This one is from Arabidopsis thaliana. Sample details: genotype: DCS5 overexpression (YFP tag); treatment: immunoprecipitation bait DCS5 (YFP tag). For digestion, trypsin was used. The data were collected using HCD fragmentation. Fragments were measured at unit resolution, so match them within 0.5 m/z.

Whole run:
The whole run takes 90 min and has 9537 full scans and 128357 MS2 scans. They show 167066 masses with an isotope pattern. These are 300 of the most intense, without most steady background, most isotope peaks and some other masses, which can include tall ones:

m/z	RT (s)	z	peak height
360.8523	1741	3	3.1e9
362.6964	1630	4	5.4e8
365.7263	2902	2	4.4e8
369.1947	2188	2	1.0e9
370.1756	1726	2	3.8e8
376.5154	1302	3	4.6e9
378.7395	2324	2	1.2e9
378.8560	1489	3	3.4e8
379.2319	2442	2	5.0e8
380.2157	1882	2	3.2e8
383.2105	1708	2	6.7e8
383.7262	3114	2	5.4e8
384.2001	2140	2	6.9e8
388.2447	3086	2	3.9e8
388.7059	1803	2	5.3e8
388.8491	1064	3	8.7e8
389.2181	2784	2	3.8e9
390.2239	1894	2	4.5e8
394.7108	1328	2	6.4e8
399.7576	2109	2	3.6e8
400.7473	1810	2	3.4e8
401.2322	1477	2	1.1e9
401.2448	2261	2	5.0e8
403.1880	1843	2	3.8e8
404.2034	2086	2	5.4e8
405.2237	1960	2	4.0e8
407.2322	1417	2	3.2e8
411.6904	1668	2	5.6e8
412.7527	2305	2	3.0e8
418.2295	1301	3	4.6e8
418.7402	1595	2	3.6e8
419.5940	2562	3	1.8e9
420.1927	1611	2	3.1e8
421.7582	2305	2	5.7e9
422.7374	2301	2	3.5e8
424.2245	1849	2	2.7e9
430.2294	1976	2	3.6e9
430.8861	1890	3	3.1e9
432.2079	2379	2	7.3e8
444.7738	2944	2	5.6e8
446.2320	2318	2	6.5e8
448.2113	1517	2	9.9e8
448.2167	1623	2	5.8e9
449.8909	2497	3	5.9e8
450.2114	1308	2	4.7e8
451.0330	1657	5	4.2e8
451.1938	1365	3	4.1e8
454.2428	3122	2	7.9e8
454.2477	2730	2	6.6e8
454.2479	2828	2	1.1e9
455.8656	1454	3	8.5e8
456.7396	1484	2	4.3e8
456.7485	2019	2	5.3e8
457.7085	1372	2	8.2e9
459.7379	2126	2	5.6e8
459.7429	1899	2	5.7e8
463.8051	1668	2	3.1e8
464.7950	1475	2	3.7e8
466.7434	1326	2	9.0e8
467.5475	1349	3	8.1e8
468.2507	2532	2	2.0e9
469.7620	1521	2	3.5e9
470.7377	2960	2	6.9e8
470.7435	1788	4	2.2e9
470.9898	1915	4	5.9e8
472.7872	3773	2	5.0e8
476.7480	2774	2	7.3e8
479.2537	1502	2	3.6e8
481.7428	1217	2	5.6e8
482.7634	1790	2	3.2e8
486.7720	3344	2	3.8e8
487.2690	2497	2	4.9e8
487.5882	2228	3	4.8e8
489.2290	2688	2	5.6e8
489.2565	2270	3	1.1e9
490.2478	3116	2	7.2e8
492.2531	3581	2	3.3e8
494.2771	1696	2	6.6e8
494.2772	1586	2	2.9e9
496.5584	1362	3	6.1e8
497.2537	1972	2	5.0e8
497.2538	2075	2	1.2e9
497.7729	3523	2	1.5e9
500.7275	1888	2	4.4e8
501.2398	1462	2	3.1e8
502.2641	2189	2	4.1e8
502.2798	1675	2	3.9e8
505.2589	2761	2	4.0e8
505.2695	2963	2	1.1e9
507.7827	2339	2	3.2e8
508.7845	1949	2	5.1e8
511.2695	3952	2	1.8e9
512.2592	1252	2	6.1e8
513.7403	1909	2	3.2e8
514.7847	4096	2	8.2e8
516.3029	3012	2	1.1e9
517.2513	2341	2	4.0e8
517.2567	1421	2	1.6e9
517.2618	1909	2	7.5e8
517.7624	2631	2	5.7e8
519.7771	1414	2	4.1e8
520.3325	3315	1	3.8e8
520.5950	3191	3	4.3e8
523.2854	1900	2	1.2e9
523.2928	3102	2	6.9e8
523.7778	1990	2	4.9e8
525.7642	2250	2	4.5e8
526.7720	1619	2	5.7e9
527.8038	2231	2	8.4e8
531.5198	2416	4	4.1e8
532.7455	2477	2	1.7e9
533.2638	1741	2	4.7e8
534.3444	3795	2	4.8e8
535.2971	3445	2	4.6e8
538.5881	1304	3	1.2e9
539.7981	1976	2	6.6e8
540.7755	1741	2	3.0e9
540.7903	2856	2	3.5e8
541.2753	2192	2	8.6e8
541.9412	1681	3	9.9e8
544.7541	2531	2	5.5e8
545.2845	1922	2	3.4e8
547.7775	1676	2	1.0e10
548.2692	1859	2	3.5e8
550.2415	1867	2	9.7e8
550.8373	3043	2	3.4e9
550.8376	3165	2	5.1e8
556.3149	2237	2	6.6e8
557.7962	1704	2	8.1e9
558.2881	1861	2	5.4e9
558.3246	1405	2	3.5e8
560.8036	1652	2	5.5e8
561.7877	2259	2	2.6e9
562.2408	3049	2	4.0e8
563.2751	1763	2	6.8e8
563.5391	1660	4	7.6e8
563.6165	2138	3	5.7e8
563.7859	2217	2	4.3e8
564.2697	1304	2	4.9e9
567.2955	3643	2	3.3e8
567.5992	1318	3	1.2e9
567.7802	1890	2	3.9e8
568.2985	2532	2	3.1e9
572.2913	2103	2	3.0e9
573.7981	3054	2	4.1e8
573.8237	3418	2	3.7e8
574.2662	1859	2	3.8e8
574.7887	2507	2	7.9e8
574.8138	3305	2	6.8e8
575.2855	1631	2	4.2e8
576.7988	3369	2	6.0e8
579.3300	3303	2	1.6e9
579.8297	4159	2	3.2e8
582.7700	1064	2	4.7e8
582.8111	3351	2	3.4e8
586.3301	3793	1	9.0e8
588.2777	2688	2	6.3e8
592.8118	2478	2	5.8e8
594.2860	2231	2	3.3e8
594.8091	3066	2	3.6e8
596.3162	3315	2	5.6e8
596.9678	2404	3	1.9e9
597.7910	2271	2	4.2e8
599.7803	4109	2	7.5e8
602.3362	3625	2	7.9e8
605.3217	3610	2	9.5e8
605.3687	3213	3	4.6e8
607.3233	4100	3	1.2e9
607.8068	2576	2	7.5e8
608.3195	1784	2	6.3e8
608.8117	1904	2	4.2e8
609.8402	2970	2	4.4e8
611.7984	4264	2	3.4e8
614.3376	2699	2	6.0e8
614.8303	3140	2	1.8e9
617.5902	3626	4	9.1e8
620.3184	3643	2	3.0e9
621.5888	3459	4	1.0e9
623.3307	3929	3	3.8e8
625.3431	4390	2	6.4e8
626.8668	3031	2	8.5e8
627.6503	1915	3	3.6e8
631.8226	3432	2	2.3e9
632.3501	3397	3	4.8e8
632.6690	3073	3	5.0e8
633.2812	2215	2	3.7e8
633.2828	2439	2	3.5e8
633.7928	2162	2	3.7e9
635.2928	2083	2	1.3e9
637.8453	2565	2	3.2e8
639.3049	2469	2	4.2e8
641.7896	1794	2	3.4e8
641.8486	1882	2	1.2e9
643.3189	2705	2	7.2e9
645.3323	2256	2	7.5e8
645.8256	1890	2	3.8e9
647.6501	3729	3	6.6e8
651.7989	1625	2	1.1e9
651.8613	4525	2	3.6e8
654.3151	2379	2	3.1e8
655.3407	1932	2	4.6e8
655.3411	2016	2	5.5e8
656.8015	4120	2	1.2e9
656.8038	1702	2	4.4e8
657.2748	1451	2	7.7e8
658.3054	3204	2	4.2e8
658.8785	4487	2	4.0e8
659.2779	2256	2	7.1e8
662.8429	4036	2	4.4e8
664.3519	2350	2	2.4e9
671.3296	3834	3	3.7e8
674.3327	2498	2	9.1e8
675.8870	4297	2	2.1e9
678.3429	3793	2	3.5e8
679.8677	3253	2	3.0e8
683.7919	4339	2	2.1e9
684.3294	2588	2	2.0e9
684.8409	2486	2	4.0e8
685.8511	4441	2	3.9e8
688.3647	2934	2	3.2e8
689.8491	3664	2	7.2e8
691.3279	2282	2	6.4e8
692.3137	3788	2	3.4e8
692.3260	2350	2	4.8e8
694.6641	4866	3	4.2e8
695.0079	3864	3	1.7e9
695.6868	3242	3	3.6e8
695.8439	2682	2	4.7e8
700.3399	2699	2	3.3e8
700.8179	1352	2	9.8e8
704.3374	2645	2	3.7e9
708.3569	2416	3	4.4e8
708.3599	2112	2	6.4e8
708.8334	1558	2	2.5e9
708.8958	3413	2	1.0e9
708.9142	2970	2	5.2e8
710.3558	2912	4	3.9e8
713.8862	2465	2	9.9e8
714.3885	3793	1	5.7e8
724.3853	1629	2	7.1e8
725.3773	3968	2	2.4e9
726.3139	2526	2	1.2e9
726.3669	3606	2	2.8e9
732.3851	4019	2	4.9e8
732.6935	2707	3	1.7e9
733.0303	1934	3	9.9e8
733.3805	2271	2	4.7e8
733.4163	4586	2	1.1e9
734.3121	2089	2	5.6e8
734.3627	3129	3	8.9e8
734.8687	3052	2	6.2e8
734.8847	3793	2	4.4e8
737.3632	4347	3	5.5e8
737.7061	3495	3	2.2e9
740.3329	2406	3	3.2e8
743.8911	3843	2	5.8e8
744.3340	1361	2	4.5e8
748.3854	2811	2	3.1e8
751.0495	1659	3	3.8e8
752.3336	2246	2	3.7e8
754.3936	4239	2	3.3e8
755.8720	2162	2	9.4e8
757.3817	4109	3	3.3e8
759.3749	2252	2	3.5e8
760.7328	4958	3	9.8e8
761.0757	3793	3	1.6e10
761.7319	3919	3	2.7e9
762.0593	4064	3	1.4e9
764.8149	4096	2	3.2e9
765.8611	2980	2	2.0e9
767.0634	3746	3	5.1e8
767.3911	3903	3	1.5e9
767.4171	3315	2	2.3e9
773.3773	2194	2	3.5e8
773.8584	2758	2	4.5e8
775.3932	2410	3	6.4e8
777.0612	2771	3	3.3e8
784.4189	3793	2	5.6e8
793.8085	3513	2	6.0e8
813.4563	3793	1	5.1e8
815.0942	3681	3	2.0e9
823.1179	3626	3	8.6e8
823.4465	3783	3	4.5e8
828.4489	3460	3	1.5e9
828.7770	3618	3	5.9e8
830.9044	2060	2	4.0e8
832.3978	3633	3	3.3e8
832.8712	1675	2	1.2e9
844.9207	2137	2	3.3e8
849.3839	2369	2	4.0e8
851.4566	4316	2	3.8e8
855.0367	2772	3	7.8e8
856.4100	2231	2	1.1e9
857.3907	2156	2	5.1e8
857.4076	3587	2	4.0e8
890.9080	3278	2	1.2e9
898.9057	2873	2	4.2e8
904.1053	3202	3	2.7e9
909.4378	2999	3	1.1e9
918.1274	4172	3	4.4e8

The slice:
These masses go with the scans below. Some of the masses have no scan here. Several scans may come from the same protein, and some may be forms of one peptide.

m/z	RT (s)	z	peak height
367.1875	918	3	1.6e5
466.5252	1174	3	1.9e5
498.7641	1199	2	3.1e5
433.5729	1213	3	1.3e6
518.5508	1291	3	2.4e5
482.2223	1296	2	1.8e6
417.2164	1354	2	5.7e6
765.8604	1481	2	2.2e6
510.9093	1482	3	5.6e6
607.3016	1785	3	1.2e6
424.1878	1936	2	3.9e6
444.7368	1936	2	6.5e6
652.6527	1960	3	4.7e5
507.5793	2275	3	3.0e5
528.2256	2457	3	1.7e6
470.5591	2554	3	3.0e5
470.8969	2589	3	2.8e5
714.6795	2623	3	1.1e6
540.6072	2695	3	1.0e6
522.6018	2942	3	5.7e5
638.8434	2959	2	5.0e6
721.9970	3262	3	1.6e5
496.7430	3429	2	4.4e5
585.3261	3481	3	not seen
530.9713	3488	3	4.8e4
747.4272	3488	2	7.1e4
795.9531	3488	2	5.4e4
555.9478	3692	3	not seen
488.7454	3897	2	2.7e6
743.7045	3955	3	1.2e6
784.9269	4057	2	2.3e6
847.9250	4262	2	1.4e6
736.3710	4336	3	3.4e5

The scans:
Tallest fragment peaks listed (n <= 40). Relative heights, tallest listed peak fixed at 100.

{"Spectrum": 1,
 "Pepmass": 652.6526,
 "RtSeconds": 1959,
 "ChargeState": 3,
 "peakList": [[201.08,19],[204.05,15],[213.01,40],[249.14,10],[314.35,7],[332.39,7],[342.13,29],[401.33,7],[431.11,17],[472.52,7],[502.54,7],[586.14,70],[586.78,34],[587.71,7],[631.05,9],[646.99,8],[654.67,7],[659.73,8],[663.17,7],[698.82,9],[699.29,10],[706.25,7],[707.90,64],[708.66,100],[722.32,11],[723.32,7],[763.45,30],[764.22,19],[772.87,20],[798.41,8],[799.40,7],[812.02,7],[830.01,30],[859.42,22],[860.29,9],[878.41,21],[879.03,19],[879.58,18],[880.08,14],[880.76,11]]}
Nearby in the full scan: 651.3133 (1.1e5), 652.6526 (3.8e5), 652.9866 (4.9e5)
First choice: VTPDEPGSSQVHYGAVQGK
Estimated probability: 0.99
Protein: Bifunctional purple acid phosphatase 26 (PAP26, Q949Y3)
Fragment annotation: 201.08 (b2), 204.05 (y2), 431.11 (y4), 472.52 (y14^3), 586.14 (y17^3), 631.05 (y12^2), 659.73 (y13^2), 698.82 (y14-H2O^2), 707.90 (y14^2), 722.32 (y7), 763.45 (b15^2 or y15-H2O^2), 772.87 (y15^2), 830.01 (y16^2), 859.42 (y8), 860.29 (y8 isotope), 878.41 (y17^2)

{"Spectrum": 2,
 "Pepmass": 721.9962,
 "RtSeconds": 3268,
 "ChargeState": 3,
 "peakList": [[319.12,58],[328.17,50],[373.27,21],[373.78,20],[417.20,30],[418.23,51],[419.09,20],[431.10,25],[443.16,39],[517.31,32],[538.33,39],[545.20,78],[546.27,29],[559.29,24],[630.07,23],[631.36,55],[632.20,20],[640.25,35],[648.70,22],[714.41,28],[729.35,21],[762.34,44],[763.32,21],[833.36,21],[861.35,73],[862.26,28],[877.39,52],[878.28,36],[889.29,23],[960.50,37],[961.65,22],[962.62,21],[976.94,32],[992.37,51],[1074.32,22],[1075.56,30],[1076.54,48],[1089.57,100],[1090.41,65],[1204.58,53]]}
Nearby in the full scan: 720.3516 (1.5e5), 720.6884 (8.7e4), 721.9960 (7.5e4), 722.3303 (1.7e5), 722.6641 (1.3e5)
First choice: SVM[Oxidation]HSVGFVDPDDMNVVSGR
Estimated probability: 0.99
Protein: Dehydrogenase/reductase SDR family member FEY (FEY, F4JJR8)
Fragment annotation: 319.12 (y3), 418.23 (y4), 419.09 (y4 isotope), 431.10 (b8^2), 517.31 (y5), 538.33 (b10^2), 545.20 (y10^2), 631.36 (y6), 632.20 (y6 isotope), 714.41 (b7), 762.34 (y7), 763.32 (y7 isotope), 833.36 (a8), 861.35 (b8), 862.26 (b8 isotope), 877.39 (y8), 878.28 (y8 isotope), 960.50 (b9), 961.65 (b9 isotope), 992.37 (y9), 1075.56 (b10), 1089.57 (y10), 1090.41 (y10 isotope), 1204.58 (y11)

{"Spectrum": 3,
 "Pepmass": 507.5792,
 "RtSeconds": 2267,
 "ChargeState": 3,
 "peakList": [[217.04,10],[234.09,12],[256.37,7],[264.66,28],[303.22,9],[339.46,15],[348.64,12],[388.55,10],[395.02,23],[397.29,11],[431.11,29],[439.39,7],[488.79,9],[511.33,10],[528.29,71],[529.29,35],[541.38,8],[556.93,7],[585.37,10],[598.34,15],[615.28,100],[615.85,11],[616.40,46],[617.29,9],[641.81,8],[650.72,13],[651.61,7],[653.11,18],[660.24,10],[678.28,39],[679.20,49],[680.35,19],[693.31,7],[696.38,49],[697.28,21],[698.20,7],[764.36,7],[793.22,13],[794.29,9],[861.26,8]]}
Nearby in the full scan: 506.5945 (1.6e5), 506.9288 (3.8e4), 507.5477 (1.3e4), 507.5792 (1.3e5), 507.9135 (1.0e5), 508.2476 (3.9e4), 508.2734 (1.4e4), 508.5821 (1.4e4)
First choice: QEHWDPISPQQR
Estimated probability: 0.99
Protein: Protein unc-13 homolog (PATROL1, Q8RX56)
Fragment annotation: 264.66 (y4^2), 303.22 (y2), 348.64 (b5^2), 395.02 (b3), 397.29 (b6^2), 431.11 (y3), 528.29 (y4), 615.28 (y5), 678.28 (b5-H2O), 679.20 (b5-NH3), 680.35 (b5-NH3 isotope), 696.38 (b5), 697.28 (b5 isotope), 793.22 (b6)

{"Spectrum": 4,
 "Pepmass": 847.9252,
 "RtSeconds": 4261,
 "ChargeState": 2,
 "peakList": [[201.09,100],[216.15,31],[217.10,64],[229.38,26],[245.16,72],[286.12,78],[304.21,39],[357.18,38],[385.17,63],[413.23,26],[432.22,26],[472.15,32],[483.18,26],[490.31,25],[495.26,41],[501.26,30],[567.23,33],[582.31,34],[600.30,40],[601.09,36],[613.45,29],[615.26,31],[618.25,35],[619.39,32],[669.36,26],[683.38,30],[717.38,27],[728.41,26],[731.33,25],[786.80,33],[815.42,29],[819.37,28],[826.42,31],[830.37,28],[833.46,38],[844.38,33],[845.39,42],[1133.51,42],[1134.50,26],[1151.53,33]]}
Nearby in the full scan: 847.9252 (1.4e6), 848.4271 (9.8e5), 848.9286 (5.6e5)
First choice: SESVSQSQSSSGLVSLL
Estimated probability: 0.99
Protein: Protein unc-13 homolog (PATROL1, Q8RX56)
Fragment annotation: 217.10 (b2), 245.16 (y2), 286.12 (b3-H2O), 304.21 (b3), 385.17 (b4-H2O), 413.23 (y4-H2O), 472.15 (b5-H2O), 490.31 (b5), 600.30 (b6-H2O), 618.25 (b6), 815.42 (b8-H2O), 833.46 (b8), 1133.51 (b12-H2O), 1151.53 (b12)

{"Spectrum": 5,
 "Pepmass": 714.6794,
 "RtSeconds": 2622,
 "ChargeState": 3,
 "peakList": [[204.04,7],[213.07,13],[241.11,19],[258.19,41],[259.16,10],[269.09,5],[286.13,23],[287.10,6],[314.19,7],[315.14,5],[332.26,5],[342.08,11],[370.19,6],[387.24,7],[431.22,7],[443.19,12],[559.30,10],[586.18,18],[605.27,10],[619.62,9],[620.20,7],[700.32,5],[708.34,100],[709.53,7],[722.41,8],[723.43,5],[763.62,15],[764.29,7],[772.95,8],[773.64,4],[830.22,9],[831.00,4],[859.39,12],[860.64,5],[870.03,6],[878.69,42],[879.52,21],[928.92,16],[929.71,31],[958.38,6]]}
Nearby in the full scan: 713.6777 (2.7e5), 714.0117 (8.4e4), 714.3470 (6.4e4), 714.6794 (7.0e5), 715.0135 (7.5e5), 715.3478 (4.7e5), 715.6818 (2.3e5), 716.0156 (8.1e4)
Compared with scan 1, this peptide measures about 186.08 Da heavier. Recurring here: that scan's y2, y4, y7, y8, y14^2, y16^2, y17^2 and y17^3. Moved by the same mass: that scan's b2 to 387.24 (b3 here).
First choice: WVTPDEPGSSQVHYGAVQGK
Estimated probability: 0.99
Protein: Bifunctional purple acid phosphatase 26 (PAP26, Q949Y3)
Fragment annotation: 204.04 (y2), 258.19 (a2), 286.13 (b2), 314.19 (y3-H2O), 332.26 (y3), 387.24 (b3), 431.22 (y4), 559.30 (y6), 586.18 (y17^3), 619.62 (y18^3), 700.32 (a6), 708.34 (y14^2), 722.41 (y7), 723.43 (y7 isotope), 830.22 (y16^2), 859.39 (y8), 878.69 (y17^2), 928.92 (y18^2), 958.38 (y9)

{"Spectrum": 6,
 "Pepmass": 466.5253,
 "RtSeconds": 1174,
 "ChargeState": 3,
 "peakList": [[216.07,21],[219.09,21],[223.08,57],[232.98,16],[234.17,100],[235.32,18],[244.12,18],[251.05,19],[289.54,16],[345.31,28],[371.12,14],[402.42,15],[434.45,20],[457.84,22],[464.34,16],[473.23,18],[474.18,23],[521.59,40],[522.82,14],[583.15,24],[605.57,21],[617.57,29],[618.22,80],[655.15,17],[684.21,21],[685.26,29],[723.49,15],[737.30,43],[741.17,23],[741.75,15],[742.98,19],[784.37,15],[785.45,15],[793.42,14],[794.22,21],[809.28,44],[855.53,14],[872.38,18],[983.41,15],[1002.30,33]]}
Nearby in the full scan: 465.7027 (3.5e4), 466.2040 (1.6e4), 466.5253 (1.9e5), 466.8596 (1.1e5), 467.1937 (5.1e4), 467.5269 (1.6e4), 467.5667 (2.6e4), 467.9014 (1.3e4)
First choice: YSSDHADQMESK
Estimated probability: 0.90
Protein: hypothetical protein (AT9943_LOCUS14487, A0A7G2EV87)
Fragment annotation: 216.07 (y2-H2O), 223.08 (a2), 234.17 (y2), 251.05 (b2), 464.34 (y8-H2O^2), 473.23 (y8^2), 583.15 (b10^2), 618.22 (y11^2), 737.30 (y6)

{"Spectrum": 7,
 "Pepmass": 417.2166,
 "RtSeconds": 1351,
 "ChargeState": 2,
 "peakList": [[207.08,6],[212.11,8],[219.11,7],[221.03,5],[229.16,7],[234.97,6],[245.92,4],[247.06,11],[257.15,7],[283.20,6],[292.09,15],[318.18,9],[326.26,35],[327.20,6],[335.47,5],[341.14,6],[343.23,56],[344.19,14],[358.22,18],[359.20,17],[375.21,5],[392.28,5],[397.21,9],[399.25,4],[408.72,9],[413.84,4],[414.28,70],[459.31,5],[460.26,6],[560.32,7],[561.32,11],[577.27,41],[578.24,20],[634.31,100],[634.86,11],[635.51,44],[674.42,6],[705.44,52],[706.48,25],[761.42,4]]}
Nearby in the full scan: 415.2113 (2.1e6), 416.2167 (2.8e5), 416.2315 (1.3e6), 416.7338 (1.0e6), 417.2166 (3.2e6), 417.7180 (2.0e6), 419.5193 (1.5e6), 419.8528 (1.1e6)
First choice: no peptide assigned

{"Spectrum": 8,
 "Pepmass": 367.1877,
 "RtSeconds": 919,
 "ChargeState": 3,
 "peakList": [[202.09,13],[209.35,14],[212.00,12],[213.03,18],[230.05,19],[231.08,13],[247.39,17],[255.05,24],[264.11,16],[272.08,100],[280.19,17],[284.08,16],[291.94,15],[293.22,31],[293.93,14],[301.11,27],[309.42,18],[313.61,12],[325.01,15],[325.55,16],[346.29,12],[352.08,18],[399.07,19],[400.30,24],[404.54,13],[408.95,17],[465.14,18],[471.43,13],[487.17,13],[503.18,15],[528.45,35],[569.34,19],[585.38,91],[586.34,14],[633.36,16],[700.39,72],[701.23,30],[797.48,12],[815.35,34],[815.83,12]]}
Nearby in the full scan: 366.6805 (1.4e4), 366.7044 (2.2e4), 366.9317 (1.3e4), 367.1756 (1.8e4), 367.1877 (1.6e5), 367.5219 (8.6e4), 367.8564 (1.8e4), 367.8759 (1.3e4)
First choice: VANDDGGAKPR
Estimated probability: 0.99
Protein: Ribulose bisphosphate carboxylase/oxygenase activase, chloroplastic (At1g73110, A0A5S9WTY3)
Fragment annotation: 272.08 (y2), 293.22 (y6^2), 400.30 (y3 or b4), 465.14 (y9^2), 471.43 (y4), 528.45 (y5), 585.38 (y6), 586.34 (y6 isotope), 700.39 (y7 or b8), 815.35 (y8)

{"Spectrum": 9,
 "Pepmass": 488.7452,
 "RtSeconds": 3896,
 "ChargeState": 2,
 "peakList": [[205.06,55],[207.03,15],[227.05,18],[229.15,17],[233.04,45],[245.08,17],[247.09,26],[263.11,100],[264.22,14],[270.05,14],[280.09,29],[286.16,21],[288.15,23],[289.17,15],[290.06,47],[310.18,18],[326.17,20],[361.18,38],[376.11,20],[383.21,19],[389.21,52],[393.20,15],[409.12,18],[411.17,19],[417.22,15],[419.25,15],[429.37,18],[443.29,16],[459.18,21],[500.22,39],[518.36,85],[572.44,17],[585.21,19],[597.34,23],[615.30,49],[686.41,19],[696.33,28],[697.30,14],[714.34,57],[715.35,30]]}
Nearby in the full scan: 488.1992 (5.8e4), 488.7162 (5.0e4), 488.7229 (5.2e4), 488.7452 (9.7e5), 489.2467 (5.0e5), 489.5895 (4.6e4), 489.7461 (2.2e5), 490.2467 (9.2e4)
First choice: TMGVEPVIM
Estimated probability: 0.99
Protein: Ribulose bisphosphate carboxylase/oxygenase activase, chloroplastic (At1g73110, A0A5S9WTY3)
Fragment annotation: 205.06 (a2), 233.04 (b2), 245.08 (y2-H2O), 263.11 (y2), 290.06 (b3), 389.21 (b4), 459.18 (y4), 500.22 (b5-H2O), 518.36 (b5), 597.34 (b6-H2O), 615.30 (b6), 696.33 (b7-H2O), 697.30 (b7-H2O isotope), 714.34 (b7), 715.35 (b7 isotope)

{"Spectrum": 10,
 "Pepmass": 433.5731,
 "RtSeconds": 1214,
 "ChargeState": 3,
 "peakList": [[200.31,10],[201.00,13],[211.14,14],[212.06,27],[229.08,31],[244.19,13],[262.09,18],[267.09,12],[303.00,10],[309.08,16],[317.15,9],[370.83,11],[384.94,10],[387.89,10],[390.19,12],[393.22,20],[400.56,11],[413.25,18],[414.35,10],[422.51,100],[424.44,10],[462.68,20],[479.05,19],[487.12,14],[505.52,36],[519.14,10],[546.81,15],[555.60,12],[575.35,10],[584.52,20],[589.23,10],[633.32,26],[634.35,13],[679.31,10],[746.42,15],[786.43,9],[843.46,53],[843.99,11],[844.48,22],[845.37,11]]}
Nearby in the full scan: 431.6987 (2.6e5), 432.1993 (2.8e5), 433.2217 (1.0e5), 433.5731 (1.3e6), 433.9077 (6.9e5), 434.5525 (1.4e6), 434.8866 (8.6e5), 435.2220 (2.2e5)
First choice: NNNIPIKDKDK
Estimated probability: 0.99
Protein: At5g44000 (MRH10.11, Q1H5B1)
Fragment annotation: 201.00 (a2), 212.06 (b2-NH3 or y5^3), 229.08 (b2), 262.09 (y2), 317.15 (y5^2), 390.19 (y3), 422.51 (y7^2), 479.05 (y8^2), 633.32 (y5), 634.35 (y5 isotope), 746.42 (y6), 843.46 (y7)

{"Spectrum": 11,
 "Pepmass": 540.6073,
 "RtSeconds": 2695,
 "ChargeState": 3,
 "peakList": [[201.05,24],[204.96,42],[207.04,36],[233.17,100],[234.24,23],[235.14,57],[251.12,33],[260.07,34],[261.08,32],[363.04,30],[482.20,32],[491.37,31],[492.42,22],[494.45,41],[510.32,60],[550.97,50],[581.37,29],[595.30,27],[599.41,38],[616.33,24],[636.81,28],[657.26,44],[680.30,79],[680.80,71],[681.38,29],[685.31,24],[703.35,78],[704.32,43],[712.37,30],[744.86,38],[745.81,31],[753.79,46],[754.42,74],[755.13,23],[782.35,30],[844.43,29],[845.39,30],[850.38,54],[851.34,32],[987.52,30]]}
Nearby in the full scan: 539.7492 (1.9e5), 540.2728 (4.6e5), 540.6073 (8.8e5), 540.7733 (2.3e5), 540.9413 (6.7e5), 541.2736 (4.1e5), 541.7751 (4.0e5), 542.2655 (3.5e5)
First choice: IFSGDIHFPDKTDK
Estimated probability: 0.99
Protein: DNA-directed RNA polymerase subunit beta'' (rpoC2, P56764)
Fragment annotation: 233.17 (a2), 363.04 (y3), 491.37 (y4), 494.45 (y8^2), 550.97 (y9^2), 636.81 (y11^2), 680.80 (y12^2), 685.31 (y6-H2O), 703.35 (y6), 704.32 (y6 isotope), 753.79 (y13^2), 850.38 (y7), 851.34 (y7 isotope), 987.52 (y8)

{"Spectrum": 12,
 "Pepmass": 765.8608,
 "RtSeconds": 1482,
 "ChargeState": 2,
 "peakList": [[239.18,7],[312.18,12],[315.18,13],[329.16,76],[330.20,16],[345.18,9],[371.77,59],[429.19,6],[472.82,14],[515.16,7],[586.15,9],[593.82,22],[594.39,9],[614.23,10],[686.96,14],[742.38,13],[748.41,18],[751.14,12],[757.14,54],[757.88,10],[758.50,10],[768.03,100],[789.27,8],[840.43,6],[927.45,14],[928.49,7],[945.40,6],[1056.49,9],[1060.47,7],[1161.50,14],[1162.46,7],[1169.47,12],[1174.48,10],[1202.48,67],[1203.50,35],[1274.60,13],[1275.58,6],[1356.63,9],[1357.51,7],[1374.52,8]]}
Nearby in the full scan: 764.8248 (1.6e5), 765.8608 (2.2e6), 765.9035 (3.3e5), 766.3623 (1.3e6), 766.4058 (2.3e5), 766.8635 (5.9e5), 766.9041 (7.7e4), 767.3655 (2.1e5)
First choice: SAGELESDRAGEPGR
Estimated probability: 0.99
Protein: Ribulose bisphosphate carboxylase/oxygenase activase, chloroplastic (At1g73110, A0A5S9WTY3)
Fragment annotation: 312.18 (y3-NH3), 329.16 (y3), 345.18 (b4), 371.77 (y7^2), 429.19 (y8^2), 472.82 (y9^2), 515.16 (y5), 586.15 (y6), 593.82 (y11^2), 686.96 (y13^2), 742.38 (y7), 757.14 (precursor-H2O^2), 789.27 (b8), 840.43 (y8-NH3), 927.45 (b9-H2O or y9-NH3), 945.40 (b9), 1056.49 (b11-NH3 or y10-NH3), 1169.47 (y11-NH3), 1174.48 (a12), 1202.48 (b12), 1203.50 (b12 isotope), 1356.63 (b14), 1357.51 (b14 isotope)

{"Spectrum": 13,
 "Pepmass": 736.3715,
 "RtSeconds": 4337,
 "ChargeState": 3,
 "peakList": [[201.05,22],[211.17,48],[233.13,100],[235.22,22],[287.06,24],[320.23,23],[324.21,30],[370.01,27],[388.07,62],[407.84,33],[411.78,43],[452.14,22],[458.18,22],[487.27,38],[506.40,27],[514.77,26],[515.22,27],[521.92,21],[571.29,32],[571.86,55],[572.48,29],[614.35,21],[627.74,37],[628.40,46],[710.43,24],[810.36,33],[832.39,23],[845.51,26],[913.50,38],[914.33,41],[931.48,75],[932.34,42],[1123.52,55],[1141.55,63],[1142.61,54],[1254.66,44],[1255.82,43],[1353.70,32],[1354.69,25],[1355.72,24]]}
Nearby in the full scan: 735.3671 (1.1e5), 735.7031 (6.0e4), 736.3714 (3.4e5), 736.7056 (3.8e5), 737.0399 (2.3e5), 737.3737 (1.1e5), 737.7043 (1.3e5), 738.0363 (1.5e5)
First choice: EADM[Oxidation]VNRVPLIVTGNDFSTL
Estimated probability: 0.90
Protein: Ribulose bisphosphate carboxylase/oxygenase activase, chloroplastic (At1g73110, A0A5S9WTY3)
Fragment annotation: 201.05 (b2), 233.13 (y2), 320.23 (y3), 515.22 (b9^2), 571.29 (b10^2), 627.74 (b11^2), 832.39 (b7), 931.48 (b8), 932.34 (b8 isotope), 1123.52 (b10-H2O), 1141.55 (b10), 1142.61 (b10 isotope), 1254.66 (b11), 1255.82 (b11 isotope), 1353.70 (b12), 1354.69 (b12 isotope)

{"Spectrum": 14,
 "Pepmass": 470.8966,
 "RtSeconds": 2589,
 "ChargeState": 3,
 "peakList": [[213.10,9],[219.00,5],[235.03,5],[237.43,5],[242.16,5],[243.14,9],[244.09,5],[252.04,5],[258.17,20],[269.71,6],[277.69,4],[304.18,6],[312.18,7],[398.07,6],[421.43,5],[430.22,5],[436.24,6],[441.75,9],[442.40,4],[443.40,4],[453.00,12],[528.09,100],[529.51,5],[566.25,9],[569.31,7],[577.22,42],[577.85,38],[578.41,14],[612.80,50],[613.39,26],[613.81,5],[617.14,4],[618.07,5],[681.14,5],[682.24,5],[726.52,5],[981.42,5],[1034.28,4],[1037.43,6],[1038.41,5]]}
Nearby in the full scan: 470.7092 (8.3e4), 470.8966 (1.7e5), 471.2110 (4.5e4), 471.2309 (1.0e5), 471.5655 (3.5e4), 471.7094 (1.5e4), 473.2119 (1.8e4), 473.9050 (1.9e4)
First choice: DAAVGDRFQFER
Estimated probability: 0.99
Protein: Glutamine--tRNA ligase, cytoplasmic (OVA9, Q8W4F3)
Fragment annotation: 258.17 (b3), 304.18 (y2), 441.75 (y6^2), 528.09 (y8^2), 577.22 (y9^2), 612.80 (y10^2), 726.52 (y5)

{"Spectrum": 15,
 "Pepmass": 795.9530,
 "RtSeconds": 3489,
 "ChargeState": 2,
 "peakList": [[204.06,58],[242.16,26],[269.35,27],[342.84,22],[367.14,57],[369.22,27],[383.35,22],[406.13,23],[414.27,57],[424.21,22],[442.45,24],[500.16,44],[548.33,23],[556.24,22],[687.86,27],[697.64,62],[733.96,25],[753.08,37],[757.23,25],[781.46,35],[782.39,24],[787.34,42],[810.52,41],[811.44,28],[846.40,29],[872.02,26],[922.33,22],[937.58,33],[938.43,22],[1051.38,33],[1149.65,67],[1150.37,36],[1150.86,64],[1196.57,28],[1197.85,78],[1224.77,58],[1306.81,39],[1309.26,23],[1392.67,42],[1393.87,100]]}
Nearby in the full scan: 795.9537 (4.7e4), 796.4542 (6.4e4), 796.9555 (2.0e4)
First choice: PTSGVVLRPGFIYGK
Estimated probability: 0.99
Protein: Uncharacterized protein At1g32220, chloroplastic (At1g32220, Q9FVR6)
Fragment annotation: 204.06 (y2), 367.14 (y3), 414.27 (a5), 424.21 (b5-H2O), 442.45 (b5), 556.24 (b11^2), 687.86 (y13-H2O^2), 781.46 (y7), 787.34 (precursor-H2O^2), 810.52 (b8), 811.44 (b8 isotope), 937.58 (y8), 938.43 (y8 isotope), 1149.65 (y10), 1224.77 (b12), 1392.67 (y13)

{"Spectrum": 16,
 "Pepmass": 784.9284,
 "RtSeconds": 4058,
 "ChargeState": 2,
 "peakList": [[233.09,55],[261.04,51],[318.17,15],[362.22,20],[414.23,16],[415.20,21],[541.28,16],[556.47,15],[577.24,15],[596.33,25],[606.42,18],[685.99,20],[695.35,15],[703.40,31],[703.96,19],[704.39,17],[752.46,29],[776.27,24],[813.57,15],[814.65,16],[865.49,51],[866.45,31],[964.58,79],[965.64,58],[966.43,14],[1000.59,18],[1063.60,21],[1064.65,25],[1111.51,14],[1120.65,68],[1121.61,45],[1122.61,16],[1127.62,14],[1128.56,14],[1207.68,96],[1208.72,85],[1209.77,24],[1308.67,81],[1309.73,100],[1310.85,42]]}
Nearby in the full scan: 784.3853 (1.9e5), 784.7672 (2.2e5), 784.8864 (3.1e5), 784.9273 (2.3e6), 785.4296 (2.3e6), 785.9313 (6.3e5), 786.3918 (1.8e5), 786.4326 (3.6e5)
First choice: YPTSGVVLRPGFIY
Estimated probability: 0.99
Protein: Uncharacterized protein At1g32220, chloroplastic (At1g32220, Q9FVR6)
Fragment annotation: 233.09 (a2), 261.04 (b2), 362.22 (b3), 577.24 (a6), 596.33 (y5), 703.40 (y13^2), 704.39 (b7), 752.46 (y6), 865.49 (y7), 866.45 (y7 isotope), 964.58 (y8), 965.64 (y8 isotope), 1063.60 (y9), 1120.65 (y10), 1121.61 (y10 isotope), 1127.62 (b11), 1207.68 (y11), 1208.72 (y11 isotope), 1308.67 (y12)

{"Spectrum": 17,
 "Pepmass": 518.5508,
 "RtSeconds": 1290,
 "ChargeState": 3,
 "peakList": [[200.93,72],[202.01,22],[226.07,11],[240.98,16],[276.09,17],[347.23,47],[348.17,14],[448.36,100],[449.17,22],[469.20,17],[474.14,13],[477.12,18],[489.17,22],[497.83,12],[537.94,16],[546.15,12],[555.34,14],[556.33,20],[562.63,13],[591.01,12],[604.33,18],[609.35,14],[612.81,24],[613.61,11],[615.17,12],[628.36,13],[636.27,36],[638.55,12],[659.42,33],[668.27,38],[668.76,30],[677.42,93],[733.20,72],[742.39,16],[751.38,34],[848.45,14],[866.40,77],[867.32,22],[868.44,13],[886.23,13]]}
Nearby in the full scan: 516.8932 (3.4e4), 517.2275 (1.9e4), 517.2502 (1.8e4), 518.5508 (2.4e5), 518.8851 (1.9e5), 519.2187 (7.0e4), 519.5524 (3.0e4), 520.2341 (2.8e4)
First choice: AEEDDKDDGMTATR
Estimated probability: 0.99
Protein: Nudix hydrolase 15, mitochondrial (NUDT15, Q8GYB1)
Fragment annotation: 200.93 (b2), 276.09 (y2), 347.23 (y3), 448.36 (y4), 449.17 (y4 isotope), 497.83 (y9^2), 555.34 (y10^2), 612.81 (y11^2), 636.27 (y6), 677.42 (y12^2), 751.38 (y7), 866.40 (y8), 867.32 (y8 isotope)

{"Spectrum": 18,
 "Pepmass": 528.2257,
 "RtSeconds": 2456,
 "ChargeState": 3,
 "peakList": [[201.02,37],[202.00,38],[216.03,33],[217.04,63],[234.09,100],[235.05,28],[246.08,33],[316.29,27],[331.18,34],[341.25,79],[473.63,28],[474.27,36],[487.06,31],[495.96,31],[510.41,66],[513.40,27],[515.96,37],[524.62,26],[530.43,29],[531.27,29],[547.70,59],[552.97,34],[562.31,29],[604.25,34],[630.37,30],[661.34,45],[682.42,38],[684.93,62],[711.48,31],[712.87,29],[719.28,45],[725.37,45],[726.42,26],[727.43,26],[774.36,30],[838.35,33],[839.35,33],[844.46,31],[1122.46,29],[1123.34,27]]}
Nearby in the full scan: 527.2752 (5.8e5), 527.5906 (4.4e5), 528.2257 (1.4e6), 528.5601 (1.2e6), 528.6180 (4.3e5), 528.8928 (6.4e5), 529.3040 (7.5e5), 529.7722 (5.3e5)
First choice: unassigned

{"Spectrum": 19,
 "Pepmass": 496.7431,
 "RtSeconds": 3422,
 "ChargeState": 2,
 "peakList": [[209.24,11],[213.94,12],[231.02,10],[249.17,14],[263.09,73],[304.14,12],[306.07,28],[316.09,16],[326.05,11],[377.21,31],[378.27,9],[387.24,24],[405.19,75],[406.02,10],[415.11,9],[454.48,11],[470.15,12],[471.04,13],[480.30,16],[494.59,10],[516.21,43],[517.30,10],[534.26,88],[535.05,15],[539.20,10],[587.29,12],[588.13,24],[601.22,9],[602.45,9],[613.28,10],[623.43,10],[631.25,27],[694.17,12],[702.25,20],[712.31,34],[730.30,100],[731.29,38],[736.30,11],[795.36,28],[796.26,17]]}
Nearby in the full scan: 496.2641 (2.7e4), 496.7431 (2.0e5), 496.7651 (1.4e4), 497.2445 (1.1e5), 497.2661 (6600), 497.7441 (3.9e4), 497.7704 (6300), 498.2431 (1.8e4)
Compared with scan 9, this peptide measures about 16.00 Da heavier. The peaks in common include scan 9's y2. Moved by the same mass: that scan's b2 to 249.17, b3 to 306.07, b4 to 405.19, b5 to 534.26, b6 to 631.25.
First choice: TM[Oxidation]GVEPVIM
Estimated probability: 0.99
Protein: Ribulose bisphosphate carboxylase/oxygenase activase, chloroplastic (At1g73110, A0A5S9WTY3)
Fragment annotation: 231.02 (b2-H2O), 249.17 (b2), 263.09 (y2), 306.07 (b3), 387.24 (b4-H2O), 405.19 (b4), 406.02 (b4 isotope), 516.21 (b5-H2O), 517.30 (b5-H2O isotope), 534.26 (b5), 588.13 (y5), 613.28 (b6-H2O), 631.25 (b6), 712.31 (b7-H2O), 730.30 (b7), 731.29 (b7 isotope)

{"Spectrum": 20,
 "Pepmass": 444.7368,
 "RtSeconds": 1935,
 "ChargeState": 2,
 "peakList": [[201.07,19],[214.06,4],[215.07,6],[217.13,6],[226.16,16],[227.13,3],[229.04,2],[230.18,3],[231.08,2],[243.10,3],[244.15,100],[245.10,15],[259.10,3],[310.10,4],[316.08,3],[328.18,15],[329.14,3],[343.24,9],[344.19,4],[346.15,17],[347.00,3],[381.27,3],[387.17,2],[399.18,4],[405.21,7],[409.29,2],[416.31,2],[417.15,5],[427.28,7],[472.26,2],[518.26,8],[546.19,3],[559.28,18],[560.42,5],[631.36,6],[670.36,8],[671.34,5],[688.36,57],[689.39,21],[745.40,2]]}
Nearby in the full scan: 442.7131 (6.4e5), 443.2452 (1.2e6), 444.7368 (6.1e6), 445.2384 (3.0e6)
First choice: SIESEVPK
Estimated probability: 0.99
Protein: Glutathione S-transferase U19 (GSTU19, Q9ZRW8)
Fragment annotation: 201.07 (b2), 226.16 (y2-H2O), 244.15 (y2), 343.24 (y3), 399.18 (b4-H2O), 417.15 (b4), 472.26 (y4), 518.26 (a5), 546.19 (b5), 559.28 (y5), 560.42 (y5 isotope), 670.36 (y6-H2O), 688.36 (y6), 689.39 (y6 isotope)

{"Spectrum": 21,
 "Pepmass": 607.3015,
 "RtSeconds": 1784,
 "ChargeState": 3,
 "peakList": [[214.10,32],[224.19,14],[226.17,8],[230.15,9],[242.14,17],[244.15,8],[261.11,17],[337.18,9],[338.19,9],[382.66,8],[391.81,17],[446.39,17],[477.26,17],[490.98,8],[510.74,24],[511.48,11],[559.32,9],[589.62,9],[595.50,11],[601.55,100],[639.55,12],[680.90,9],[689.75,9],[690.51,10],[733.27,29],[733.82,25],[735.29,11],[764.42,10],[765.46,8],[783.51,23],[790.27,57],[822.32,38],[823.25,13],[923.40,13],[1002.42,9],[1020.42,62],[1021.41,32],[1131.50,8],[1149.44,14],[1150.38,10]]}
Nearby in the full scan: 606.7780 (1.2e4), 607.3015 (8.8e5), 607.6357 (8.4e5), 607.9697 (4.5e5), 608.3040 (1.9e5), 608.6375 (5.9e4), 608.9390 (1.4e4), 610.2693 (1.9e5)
First choice: QLLSTKEPTSEESENK
Estimated probability: 0.99
Protein: Pentatricopeptide repeat-containing protein At1g74850, chloroplastic (PTAC2, Q9S7Q2)
Fragment annotation: 214.10 (a2), 224.19 (b2-H2O), 242.14 (b2), 244.15 (y2-NH3), 261.11 (y2), 337.18 (b3-H2O), 477.26 (y4), 490.98 (b9-H2O^2), 510.74 (y9^2), 601.55 (precursor-H2O^3), 639.55 (y11^2), 680.90 (y12-H2O^2), 689.75 (y12^2), 733.27 (y13^2), 735.29 (y6), 790.27 (y14^2), 822.32 (y7), 823.25 (y7 isotope), 923.40 (y8), 1002.42 (y9-H2O), 1020.42 (y9), 1021.41 (y9 isotope), 1131.50 (y10-H2O), 1149.44 (y10), 1150.38 (y10 isotope)

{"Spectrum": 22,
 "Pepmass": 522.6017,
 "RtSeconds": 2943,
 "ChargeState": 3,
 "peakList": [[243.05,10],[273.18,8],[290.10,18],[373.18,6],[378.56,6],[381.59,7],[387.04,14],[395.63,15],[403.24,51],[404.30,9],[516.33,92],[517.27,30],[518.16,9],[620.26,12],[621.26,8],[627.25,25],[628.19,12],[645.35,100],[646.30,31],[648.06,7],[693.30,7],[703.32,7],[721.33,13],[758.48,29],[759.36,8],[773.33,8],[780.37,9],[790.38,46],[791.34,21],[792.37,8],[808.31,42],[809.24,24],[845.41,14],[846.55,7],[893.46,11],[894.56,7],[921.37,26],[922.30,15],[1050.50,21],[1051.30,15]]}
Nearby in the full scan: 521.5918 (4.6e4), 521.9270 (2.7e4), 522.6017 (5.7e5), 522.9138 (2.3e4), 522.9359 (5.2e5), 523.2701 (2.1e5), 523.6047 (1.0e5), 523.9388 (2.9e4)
First choice: NGRYETSLELLDR
Estimated probability: 0.99
Protein: Pentatricopeptide repeat-containing protein At1g74850, chloroplastic (PTAC2, Q9S7Q2)
Fragment annotation: 273.18 (y2-NH3), 290.10 (y2), 395.63 (b7-H2O^2), 403.24 (y3), 404.30 (y3 isotope), 516.33 (y4), 517.27 (y4 isotope), 620.26 (b5), 627.25 (y5-H2O), 628.19 (y5-H2O isotope), 645.35 (y5), 646.30 (y5 isotope), 693.30 (a6), 703.32 (b6-H2O), 721.33 (b6), 758.48 (y6), 759.36 (y6 isotope), 790.38 (b7-H2O), 791.34 (b7-H2O isotope), 808.31 (b7), 809.24 (b7 isotope), 845.41 (y7), 846.55 (y7 isotope), 921.37 (b8), 922.30 (b8 isotope), 1050.50 (b9)

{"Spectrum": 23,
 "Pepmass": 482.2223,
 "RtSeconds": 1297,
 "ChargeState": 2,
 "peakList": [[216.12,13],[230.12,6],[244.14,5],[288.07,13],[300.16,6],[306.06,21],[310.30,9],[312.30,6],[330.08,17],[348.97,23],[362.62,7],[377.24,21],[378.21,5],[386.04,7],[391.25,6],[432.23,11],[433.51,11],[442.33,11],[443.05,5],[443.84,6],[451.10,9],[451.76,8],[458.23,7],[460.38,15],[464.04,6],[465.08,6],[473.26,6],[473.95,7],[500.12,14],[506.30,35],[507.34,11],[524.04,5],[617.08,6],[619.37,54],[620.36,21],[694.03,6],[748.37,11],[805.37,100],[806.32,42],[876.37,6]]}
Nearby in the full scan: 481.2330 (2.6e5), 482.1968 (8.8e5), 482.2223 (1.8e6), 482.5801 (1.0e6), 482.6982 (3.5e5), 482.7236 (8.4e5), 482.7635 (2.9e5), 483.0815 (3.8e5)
First choice: SAGELESDR
Estimated probability: 0.99
Protein: Ribulose bisphosphate carboxylase/oxygenase activase, chloroplastic (At1g73110, A0A5S9WTY3)
Fragment annotation: 216.12 (b3), 310.30 (y5^2), 377.24 (y3), 378.21 (y3 isotope), 458.23 (b5), 473.26 (precursor-H2O^2), 506.30 (y4), 507.34 (y4 isotope), 619.37 (y5), 620.36 (y5 isotope), 748.37 (y6), 805.37 (y7), 806.32 (y7 isotope), 876.37 (y8)

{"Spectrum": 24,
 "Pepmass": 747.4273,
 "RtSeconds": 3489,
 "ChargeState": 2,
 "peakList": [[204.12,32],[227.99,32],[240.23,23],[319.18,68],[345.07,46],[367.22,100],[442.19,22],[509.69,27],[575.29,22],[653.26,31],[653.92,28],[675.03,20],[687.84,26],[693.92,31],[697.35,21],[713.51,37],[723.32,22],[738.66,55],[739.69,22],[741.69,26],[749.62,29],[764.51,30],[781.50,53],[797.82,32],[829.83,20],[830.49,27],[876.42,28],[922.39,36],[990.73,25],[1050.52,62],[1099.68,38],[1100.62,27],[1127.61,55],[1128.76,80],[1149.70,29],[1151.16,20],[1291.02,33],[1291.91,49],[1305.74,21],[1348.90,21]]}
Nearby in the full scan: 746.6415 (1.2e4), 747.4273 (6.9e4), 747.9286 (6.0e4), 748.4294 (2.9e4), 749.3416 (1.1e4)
Compared with scan 15, the neutral mass is about 97.05 Da lighter. The two peak together, so the shorter may have broken off the longer in the ion source. Recurring here: that scan's y2, y3, y7 and y10. Moved by the same mass: that scan's b5 to 345.07 (b4 here), b8 to 713.51 (b7 here), b12 to 1127.61 (b11 here).
First choice: TSGVVLRPGFIYGK
Estimated probability: 0.99
Protein: Uncharacterized protein At1g32220, chloroplastic (At1g32220, Q9FVR6)
Fragment annotation: 204.12 (y2), 227.99 (b3-H2O), 345.07 (b4), 367.22 (y3), 575.29 (y10^2), 653.26 (y12^2), 697.35 (y13^2), 713.51 (b7), 738.66 (precursor-H2O^2), 764.51 (y7-NH3), 781.50 (y7), 1050.52 (y9), 1127.61 (b11), 1149.70 (y10), 1305.74 (y12)

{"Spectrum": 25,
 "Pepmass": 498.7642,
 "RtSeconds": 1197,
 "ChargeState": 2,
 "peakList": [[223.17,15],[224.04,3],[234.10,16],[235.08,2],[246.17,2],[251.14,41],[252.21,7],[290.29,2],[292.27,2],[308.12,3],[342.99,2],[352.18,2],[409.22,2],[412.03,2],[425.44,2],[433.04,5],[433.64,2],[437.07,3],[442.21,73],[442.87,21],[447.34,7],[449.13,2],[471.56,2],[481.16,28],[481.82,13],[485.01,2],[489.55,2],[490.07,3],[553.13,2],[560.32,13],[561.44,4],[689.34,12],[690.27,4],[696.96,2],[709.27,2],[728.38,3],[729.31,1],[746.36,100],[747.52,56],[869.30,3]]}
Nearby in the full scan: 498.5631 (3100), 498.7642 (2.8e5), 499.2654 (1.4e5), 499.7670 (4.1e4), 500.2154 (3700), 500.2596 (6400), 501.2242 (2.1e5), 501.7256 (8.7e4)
First choice: LHGELSNAR
Estimated probability: 0.99
Protein: F16A14.4 (Q9LMH4)
Fragment annotation: 223.17 (a2), 234.10 (b2-NH3), 246.17 (y2), 251.14 (b2), 308.12 (b3), 437.07 (b4), 442.21 (y8^2), 447.34 (y4), 560.32 (y5), 561.44 (y5 isotope), 689.34 (y6), 690.27 (y6 isotope), 728.38 (y7-H2O), 746.36 (y7), 747.52 (y7 isotope)

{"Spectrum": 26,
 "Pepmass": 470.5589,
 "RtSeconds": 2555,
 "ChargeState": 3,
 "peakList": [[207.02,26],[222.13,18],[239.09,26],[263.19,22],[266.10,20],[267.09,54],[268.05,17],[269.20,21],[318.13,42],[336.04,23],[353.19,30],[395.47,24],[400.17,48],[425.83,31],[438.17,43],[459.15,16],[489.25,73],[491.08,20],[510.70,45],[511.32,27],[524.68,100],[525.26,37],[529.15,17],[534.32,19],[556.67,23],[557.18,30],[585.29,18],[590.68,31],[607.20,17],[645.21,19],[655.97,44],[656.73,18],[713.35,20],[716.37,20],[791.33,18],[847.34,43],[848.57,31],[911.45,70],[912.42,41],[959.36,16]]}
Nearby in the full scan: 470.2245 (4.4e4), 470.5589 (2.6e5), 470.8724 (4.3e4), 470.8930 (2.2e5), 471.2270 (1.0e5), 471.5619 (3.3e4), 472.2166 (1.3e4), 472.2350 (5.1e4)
First choice: VPTHQGGGFEHML
Estimated probability: 0.99
Protein: Cell differentiation protein RCD1 homolog (At3g20800, A0A384KHS9)
Fragment annotation: 263.19 (y2), 395.47 (y7^2), 400.17 (y3), 529.15 (y4), 557.18 (y10^2), 607.20 (y11^2), 655.97 (y12^2), 716.37 (b8-H2O), 847.34 (y8)

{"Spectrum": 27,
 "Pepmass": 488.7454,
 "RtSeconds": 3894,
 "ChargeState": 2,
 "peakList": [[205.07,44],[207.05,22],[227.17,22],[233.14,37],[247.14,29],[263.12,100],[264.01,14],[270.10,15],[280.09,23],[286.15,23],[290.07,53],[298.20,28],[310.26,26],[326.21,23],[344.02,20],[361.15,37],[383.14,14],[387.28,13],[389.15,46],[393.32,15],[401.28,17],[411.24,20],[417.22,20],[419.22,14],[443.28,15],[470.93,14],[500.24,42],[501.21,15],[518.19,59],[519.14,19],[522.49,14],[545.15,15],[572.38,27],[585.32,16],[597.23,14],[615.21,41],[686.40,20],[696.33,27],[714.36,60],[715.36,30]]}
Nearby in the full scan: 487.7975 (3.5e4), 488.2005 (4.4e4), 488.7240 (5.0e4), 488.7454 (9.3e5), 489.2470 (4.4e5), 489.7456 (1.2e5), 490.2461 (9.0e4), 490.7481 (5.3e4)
Same precursor as scan 9 and at about the same time. Recurring here: scan 9's b2, b3, b4, b5, b6, b7 and y2.
First choice: TMGVEPVIM
Estimated probability: 0.99
Protein: Ribulose bisphosphate carboxylase/oxygenase activase, chloroplastic (At1g73110, A0A5S9WTY3)
Fragment annotation: 205.07 (a2), 233.14 (b2), 263.12 (y2), 290.07 (b3), 389.15 (b4), 518.19 (b5), 519.14 (b5 isotope), 597.23 (b6-H2O), 615.21 (b6), 696.33 (b7-H2O), 714.36 (b7), 715.36 (b7 isotope)

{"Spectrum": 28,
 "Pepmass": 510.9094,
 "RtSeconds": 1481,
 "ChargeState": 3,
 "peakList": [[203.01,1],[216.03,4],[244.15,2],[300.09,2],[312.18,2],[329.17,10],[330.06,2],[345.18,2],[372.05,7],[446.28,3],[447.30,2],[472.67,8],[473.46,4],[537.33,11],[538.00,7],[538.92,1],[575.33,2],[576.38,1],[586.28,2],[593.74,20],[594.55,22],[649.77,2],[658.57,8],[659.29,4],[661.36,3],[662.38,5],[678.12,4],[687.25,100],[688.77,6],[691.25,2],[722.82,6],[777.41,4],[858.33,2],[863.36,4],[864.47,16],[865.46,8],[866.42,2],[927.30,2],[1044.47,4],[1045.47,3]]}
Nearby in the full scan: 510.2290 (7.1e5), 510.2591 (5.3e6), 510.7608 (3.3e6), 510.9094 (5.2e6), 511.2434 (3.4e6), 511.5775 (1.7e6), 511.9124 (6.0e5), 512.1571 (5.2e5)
The same neutral mass as scan 12, at another charge and at about the same time. Shared peaks include that scan's b4, y3, y7^2, y9^2, y11^2 and y13^2.
First choice: SAGELESDRAGEPGR
Estimated probability: 0.99
Protein: Ribulose bisphosphate carboxylase/oxygenase activase, chloroplastic (At1g73110, A0A5S9WTY3)
Fragment annotation: 216.03 (b3), 312.18 (y3-NH3), 329.17 (y3), 345.18 (b4), 372.05 (y7^2), 472.67 (y9^2), 537.33 (y10^2 or b11^2), 593.74 (y11^2), 658.57 (y12^2), 687.25 (y13^2)

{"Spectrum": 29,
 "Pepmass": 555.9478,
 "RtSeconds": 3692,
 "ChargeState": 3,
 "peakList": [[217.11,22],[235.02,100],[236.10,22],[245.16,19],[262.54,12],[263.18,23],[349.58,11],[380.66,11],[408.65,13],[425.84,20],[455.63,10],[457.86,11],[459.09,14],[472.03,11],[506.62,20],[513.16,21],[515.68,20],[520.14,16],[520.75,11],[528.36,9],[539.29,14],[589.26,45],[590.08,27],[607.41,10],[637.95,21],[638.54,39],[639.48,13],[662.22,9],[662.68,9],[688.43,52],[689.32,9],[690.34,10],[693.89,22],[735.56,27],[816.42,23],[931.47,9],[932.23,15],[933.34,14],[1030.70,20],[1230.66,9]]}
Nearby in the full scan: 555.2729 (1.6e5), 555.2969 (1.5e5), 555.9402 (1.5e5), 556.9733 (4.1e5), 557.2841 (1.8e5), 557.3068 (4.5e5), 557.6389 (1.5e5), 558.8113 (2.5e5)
First choice: DFEPFVDKPALTMR
Estimated probability: 0.99
Protein: non-specific serine/threonine protein kinase (At1g51830, Q56YC3)
Fragment annotation: 235.02 (a2), 245.16 (b2-H2O or b4^2), 263.18 (b2), 408.65 (y7^2), 425.84 (b7^2 or y11^3), 515.68 (y9^2), 520.14 (y4), 589.26 (y10^2), 637.95 (y11^2), 688.43 (y6), 689.32 (y6 isotope), 735.56 (b6), 816.42 (y7), 931.47 (y8), 1030.70 (y9)

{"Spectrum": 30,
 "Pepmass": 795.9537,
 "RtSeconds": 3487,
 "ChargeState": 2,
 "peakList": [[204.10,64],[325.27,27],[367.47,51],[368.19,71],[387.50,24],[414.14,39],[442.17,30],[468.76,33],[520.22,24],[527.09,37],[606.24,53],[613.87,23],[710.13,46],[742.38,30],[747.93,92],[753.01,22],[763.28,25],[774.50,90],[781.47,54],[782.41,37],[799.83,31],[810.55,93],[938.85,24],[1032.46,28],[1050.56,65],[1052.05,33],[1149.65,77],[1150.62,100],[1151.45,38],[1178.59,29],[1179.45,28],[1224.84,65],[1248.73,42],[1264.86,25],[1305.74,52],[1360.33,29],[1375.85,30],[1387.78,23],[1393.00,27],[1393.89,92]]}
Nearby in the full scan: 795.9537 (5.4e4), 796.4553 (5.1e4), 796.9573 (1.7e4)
Same precursor as scan 15 and at about the same time. The peaks in common include that scan's b5, b8, y2, y7 and y10.
First choice: PTSGVVLRPGFIYGK
Estimated probability: 0.99
Protein: Uncharacterized protein At1g32220, chloroplastic (At1g32220, Q9FVR6)
Fragment annotation: 204.10 (y2), 325.27 (b4-H2O), 442.17 (b5), 781.47 (y7), 810.55 (b8), 1050.56 (y9), 1149.65 (y10), 1248.73 (y11), 1305.74 (y12), 1387.78 (b13)

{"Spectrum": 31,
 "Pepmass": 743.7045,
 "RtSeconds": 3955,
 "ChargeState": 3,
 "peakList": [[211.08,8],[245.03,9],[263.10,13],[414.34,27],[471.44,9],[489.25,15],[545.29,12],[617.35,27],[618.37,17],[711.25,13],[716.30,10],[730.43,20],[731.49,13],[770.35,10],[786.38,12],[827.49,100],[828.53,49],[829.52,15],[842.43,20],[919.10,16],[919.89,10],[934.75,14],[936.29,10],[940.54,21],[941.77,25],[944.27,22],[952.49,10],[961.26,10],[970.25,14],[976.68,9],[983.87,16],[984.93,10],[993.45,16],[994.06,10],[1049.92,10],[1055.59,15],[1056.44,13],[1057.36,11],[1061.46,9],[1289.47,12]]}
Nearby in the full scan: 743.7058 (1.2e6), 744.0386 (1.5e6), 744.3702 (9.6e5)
First choice: GLMSDPQGQM[Oxidation]IDLPIQSNLR
Estimated probability: 0.80
Alternatives: GLM[Oxidation]SDPQGQMIDLPIQSNLR [0.10]
Protein: DNA-directed RNA polymerase subunit beta'' (rpoC2, P56764)
Fragment annotation, assuming the first: 414.34 (y7^2), 489.25 (y4), 617.35 (y5), 711.25 (b7-H2O), 730.43 (y6), 786.38 (b8), 827.49 (y7), 828.53 (y7 isotope), 940.54 (y8), 1055.59 (y9), 1061.46 (b10), 1289.47 (b12)

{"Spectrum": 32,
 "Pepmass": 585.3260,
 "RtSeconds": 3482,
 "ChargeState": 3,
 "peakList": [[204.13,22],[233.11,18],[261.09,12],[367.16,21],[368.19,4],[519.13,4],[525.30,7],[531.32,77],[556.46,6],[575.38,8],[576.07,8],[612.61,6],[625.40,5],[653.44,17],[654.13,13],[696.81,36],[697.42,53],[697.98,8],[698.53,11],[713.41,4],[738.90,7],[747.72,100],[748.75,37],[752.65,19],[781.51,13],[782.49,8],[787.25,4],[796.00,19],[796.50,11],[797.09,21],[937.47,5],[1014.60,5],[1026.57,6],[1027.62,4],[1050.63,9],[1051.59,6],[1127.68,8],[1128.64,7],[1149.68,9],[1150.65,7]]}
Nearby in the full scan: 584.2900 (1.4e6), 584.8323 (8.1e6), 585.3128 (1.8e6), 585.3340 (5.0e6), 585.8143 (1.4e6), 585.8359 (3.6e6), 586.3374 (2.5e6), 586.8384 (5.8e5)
Relative to scan 30, the neutral mass is about 163.06 Da heavier. Recurring here: that scan's y2, y7, y9 and y10.
First choice: YPTSGVVLRPGFIYGK
Estimated probability: 0.99
Protein: Uncharacterized protein At1g32220, chloroplastic (At1g32220, Q9FVR6)
Fragment annotation: 204.13 (y2), 233.11 (a2), 261.09 (b2), 367.16 (y3), 368.19 (y3 isotope), 531.32 (y15^3), 575.38 (y10^2), 653.44 (y12^2), 696.81 (y13^2), 747.72 (y14^2), 781.51 (y7), 782.49 (y7 isotope), 796.00 (y15^2), 937.47 (y8), 1050.63 (y9), 1051.59 (y9 isotope), 1127.68 (b11), 1128.64 (b11 isotope), 1149.68 (y10), 1150.65 (y10 isotope)

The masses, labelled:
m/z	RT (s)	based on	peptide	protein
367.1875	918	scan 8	VANDDGGAKPR	Ribulose bisphosphate carboxylase/oxygenase activase, chloroplastic (A0A5S9WTY3)
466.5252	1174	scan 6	YSSDHADQMESK	hypothetical protein (A0A7G2EV87)
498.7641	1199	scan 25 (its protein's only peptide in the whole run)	LHGELSNAR	F16A14.4 (Q9LMH4) (rests on one peptide)
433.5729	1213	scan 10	NNNIPIKDKDK	MRH10.11
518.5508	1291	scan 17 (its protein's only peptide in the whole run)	AEEDDKDDGMTATR	NUDT15 (rests on one peptide)
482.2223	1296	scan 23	SAGELESDR	Ribulose bisphosphate carboxylase/oxygenase activase, chloroplastic (A0A5S9WTY3)
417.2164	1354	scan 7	no label	-
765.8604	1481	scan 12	SAGELESDRAGEPGR	Ribulose bisphosphate carboxylase/oxygenase activase, chloroplastic (A0A5S9WTY3)
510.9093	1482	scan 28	SAGELESDRAGEPGR	Ribulose bisphosphate carboxylase/oxygenase activase, chloroplastic (A0A5S9WTY3)
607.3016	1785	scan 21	QLLSTKEPTSEESENK	PTAC2
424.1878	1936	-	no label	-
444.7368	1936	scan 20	SIESEVPK	GSTU19
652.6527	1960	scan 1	VTPDEPGSSQVHYGAVQGK	PAP26
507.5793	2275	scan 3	QEHWDPISPQQR	PATROL1
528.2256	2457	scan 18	no label	-
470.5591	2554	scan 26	VPTHQGGGFEHML	Cell differentiation protein RCD1 homolog (A0A384KHS9)
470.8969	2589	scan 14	DAAVGDRFQFER	OVA9
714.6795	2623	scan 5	WVTPDEPGSSQVHYGAVQGK	PAP26
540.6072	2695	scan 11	IFSGDIHFPDKTDK	rpoC2
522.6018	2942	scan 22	NGRYETSLELLDR	PTAC2
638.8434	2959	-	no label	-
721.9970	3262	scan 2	SVM[Oxidation]HSVGFVDPDDMNVVSGR	FEY
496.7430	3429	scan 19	TM[Oxidation]GVEPVIM	Ribulose bisphosphate carboxylase/oxygenase activase, chloroplastic (A0A5S9WTY3)
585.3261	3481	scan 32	YPTSGVVLRPGFIYGK	At1g32220
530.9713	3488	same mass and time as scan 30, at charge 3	PTSGVVLRPGFIYGK	At1g32220
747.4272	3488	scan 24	TSGVVLRPGFIYGK	At1g32220
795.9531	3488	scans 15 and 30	PTSGVVLRPGFIYGK	At1g32220
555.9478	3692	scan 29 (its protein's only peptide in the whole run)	DFEPFVDKPALTMR	non-specific serine/threonine protein kinase (Q56YC3) (rests on one peptide)
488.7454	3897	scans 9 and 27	TMGVEPVIM	Ribulose bisphosphate carboxylase/oxygenase activase, chloroplastic (A0A5S9WTY3)
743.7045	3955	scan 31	GLMSDPQGQM[Oxidation]IDLPIQSNLR (site uncertain)	rpoC2
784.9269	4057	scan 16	YPTSGVVLRPGFIY	At1g32220
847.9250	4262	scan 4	SESVSQSQSSSGLVSLL	PATROL1
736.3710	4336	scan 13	EADM[Oxidation]VNRVPLIVTGNDFSTL	Ribulose bisphosphate carboxylase/oxygenase activase, chloroplastic (A0A5S9WTY3)

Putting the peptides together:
- Scans 1 and 5: 2 peptides of Bifunctional purple acid phosphatase 26 (PAP26, Q949Y3). These scans cover residues 73-92 of its 475 residues.
- Scans 3 and 4: 2 peptides of Protein unc-13 homolog (PATROL1, Q8RX56). These scans cover residues 242-258 and 730-741 of its 1101 residues.
- Scans 8, 9, 12, 13, 19, 23, 27 and 28: 5 peptides of Ribulose bisphosphate carboxylase/oxygenase activase, chloroplastic (At1g73110, A0A5S9WTY3). These scans cover residues 51-61, 187-210 and 278-297 of its 432 residues.
- Scans 11 and 31: 2 peptides of DNA-directed RNA polymerase subunit beta'' (rpoC2, P56764). These scans cover residues 151-170 and 720-733 of its 1376 residues.
- Scans 15, 16, 24, 30 and 32: 4 peptides of Uncharacterized protein At1g32220, chloroplastic (At1g32220, Q9FVR6). These scans cover residues 200-215 of its 296 residues.
- Scans 21 and 22: 2 peptides of Pentatricopeptide repeat-containing protein At1g74850, chloroplastic (PTAC2, Q9S7Q2). These scans cover residues 189-201 and 802-817 of its 862 residues.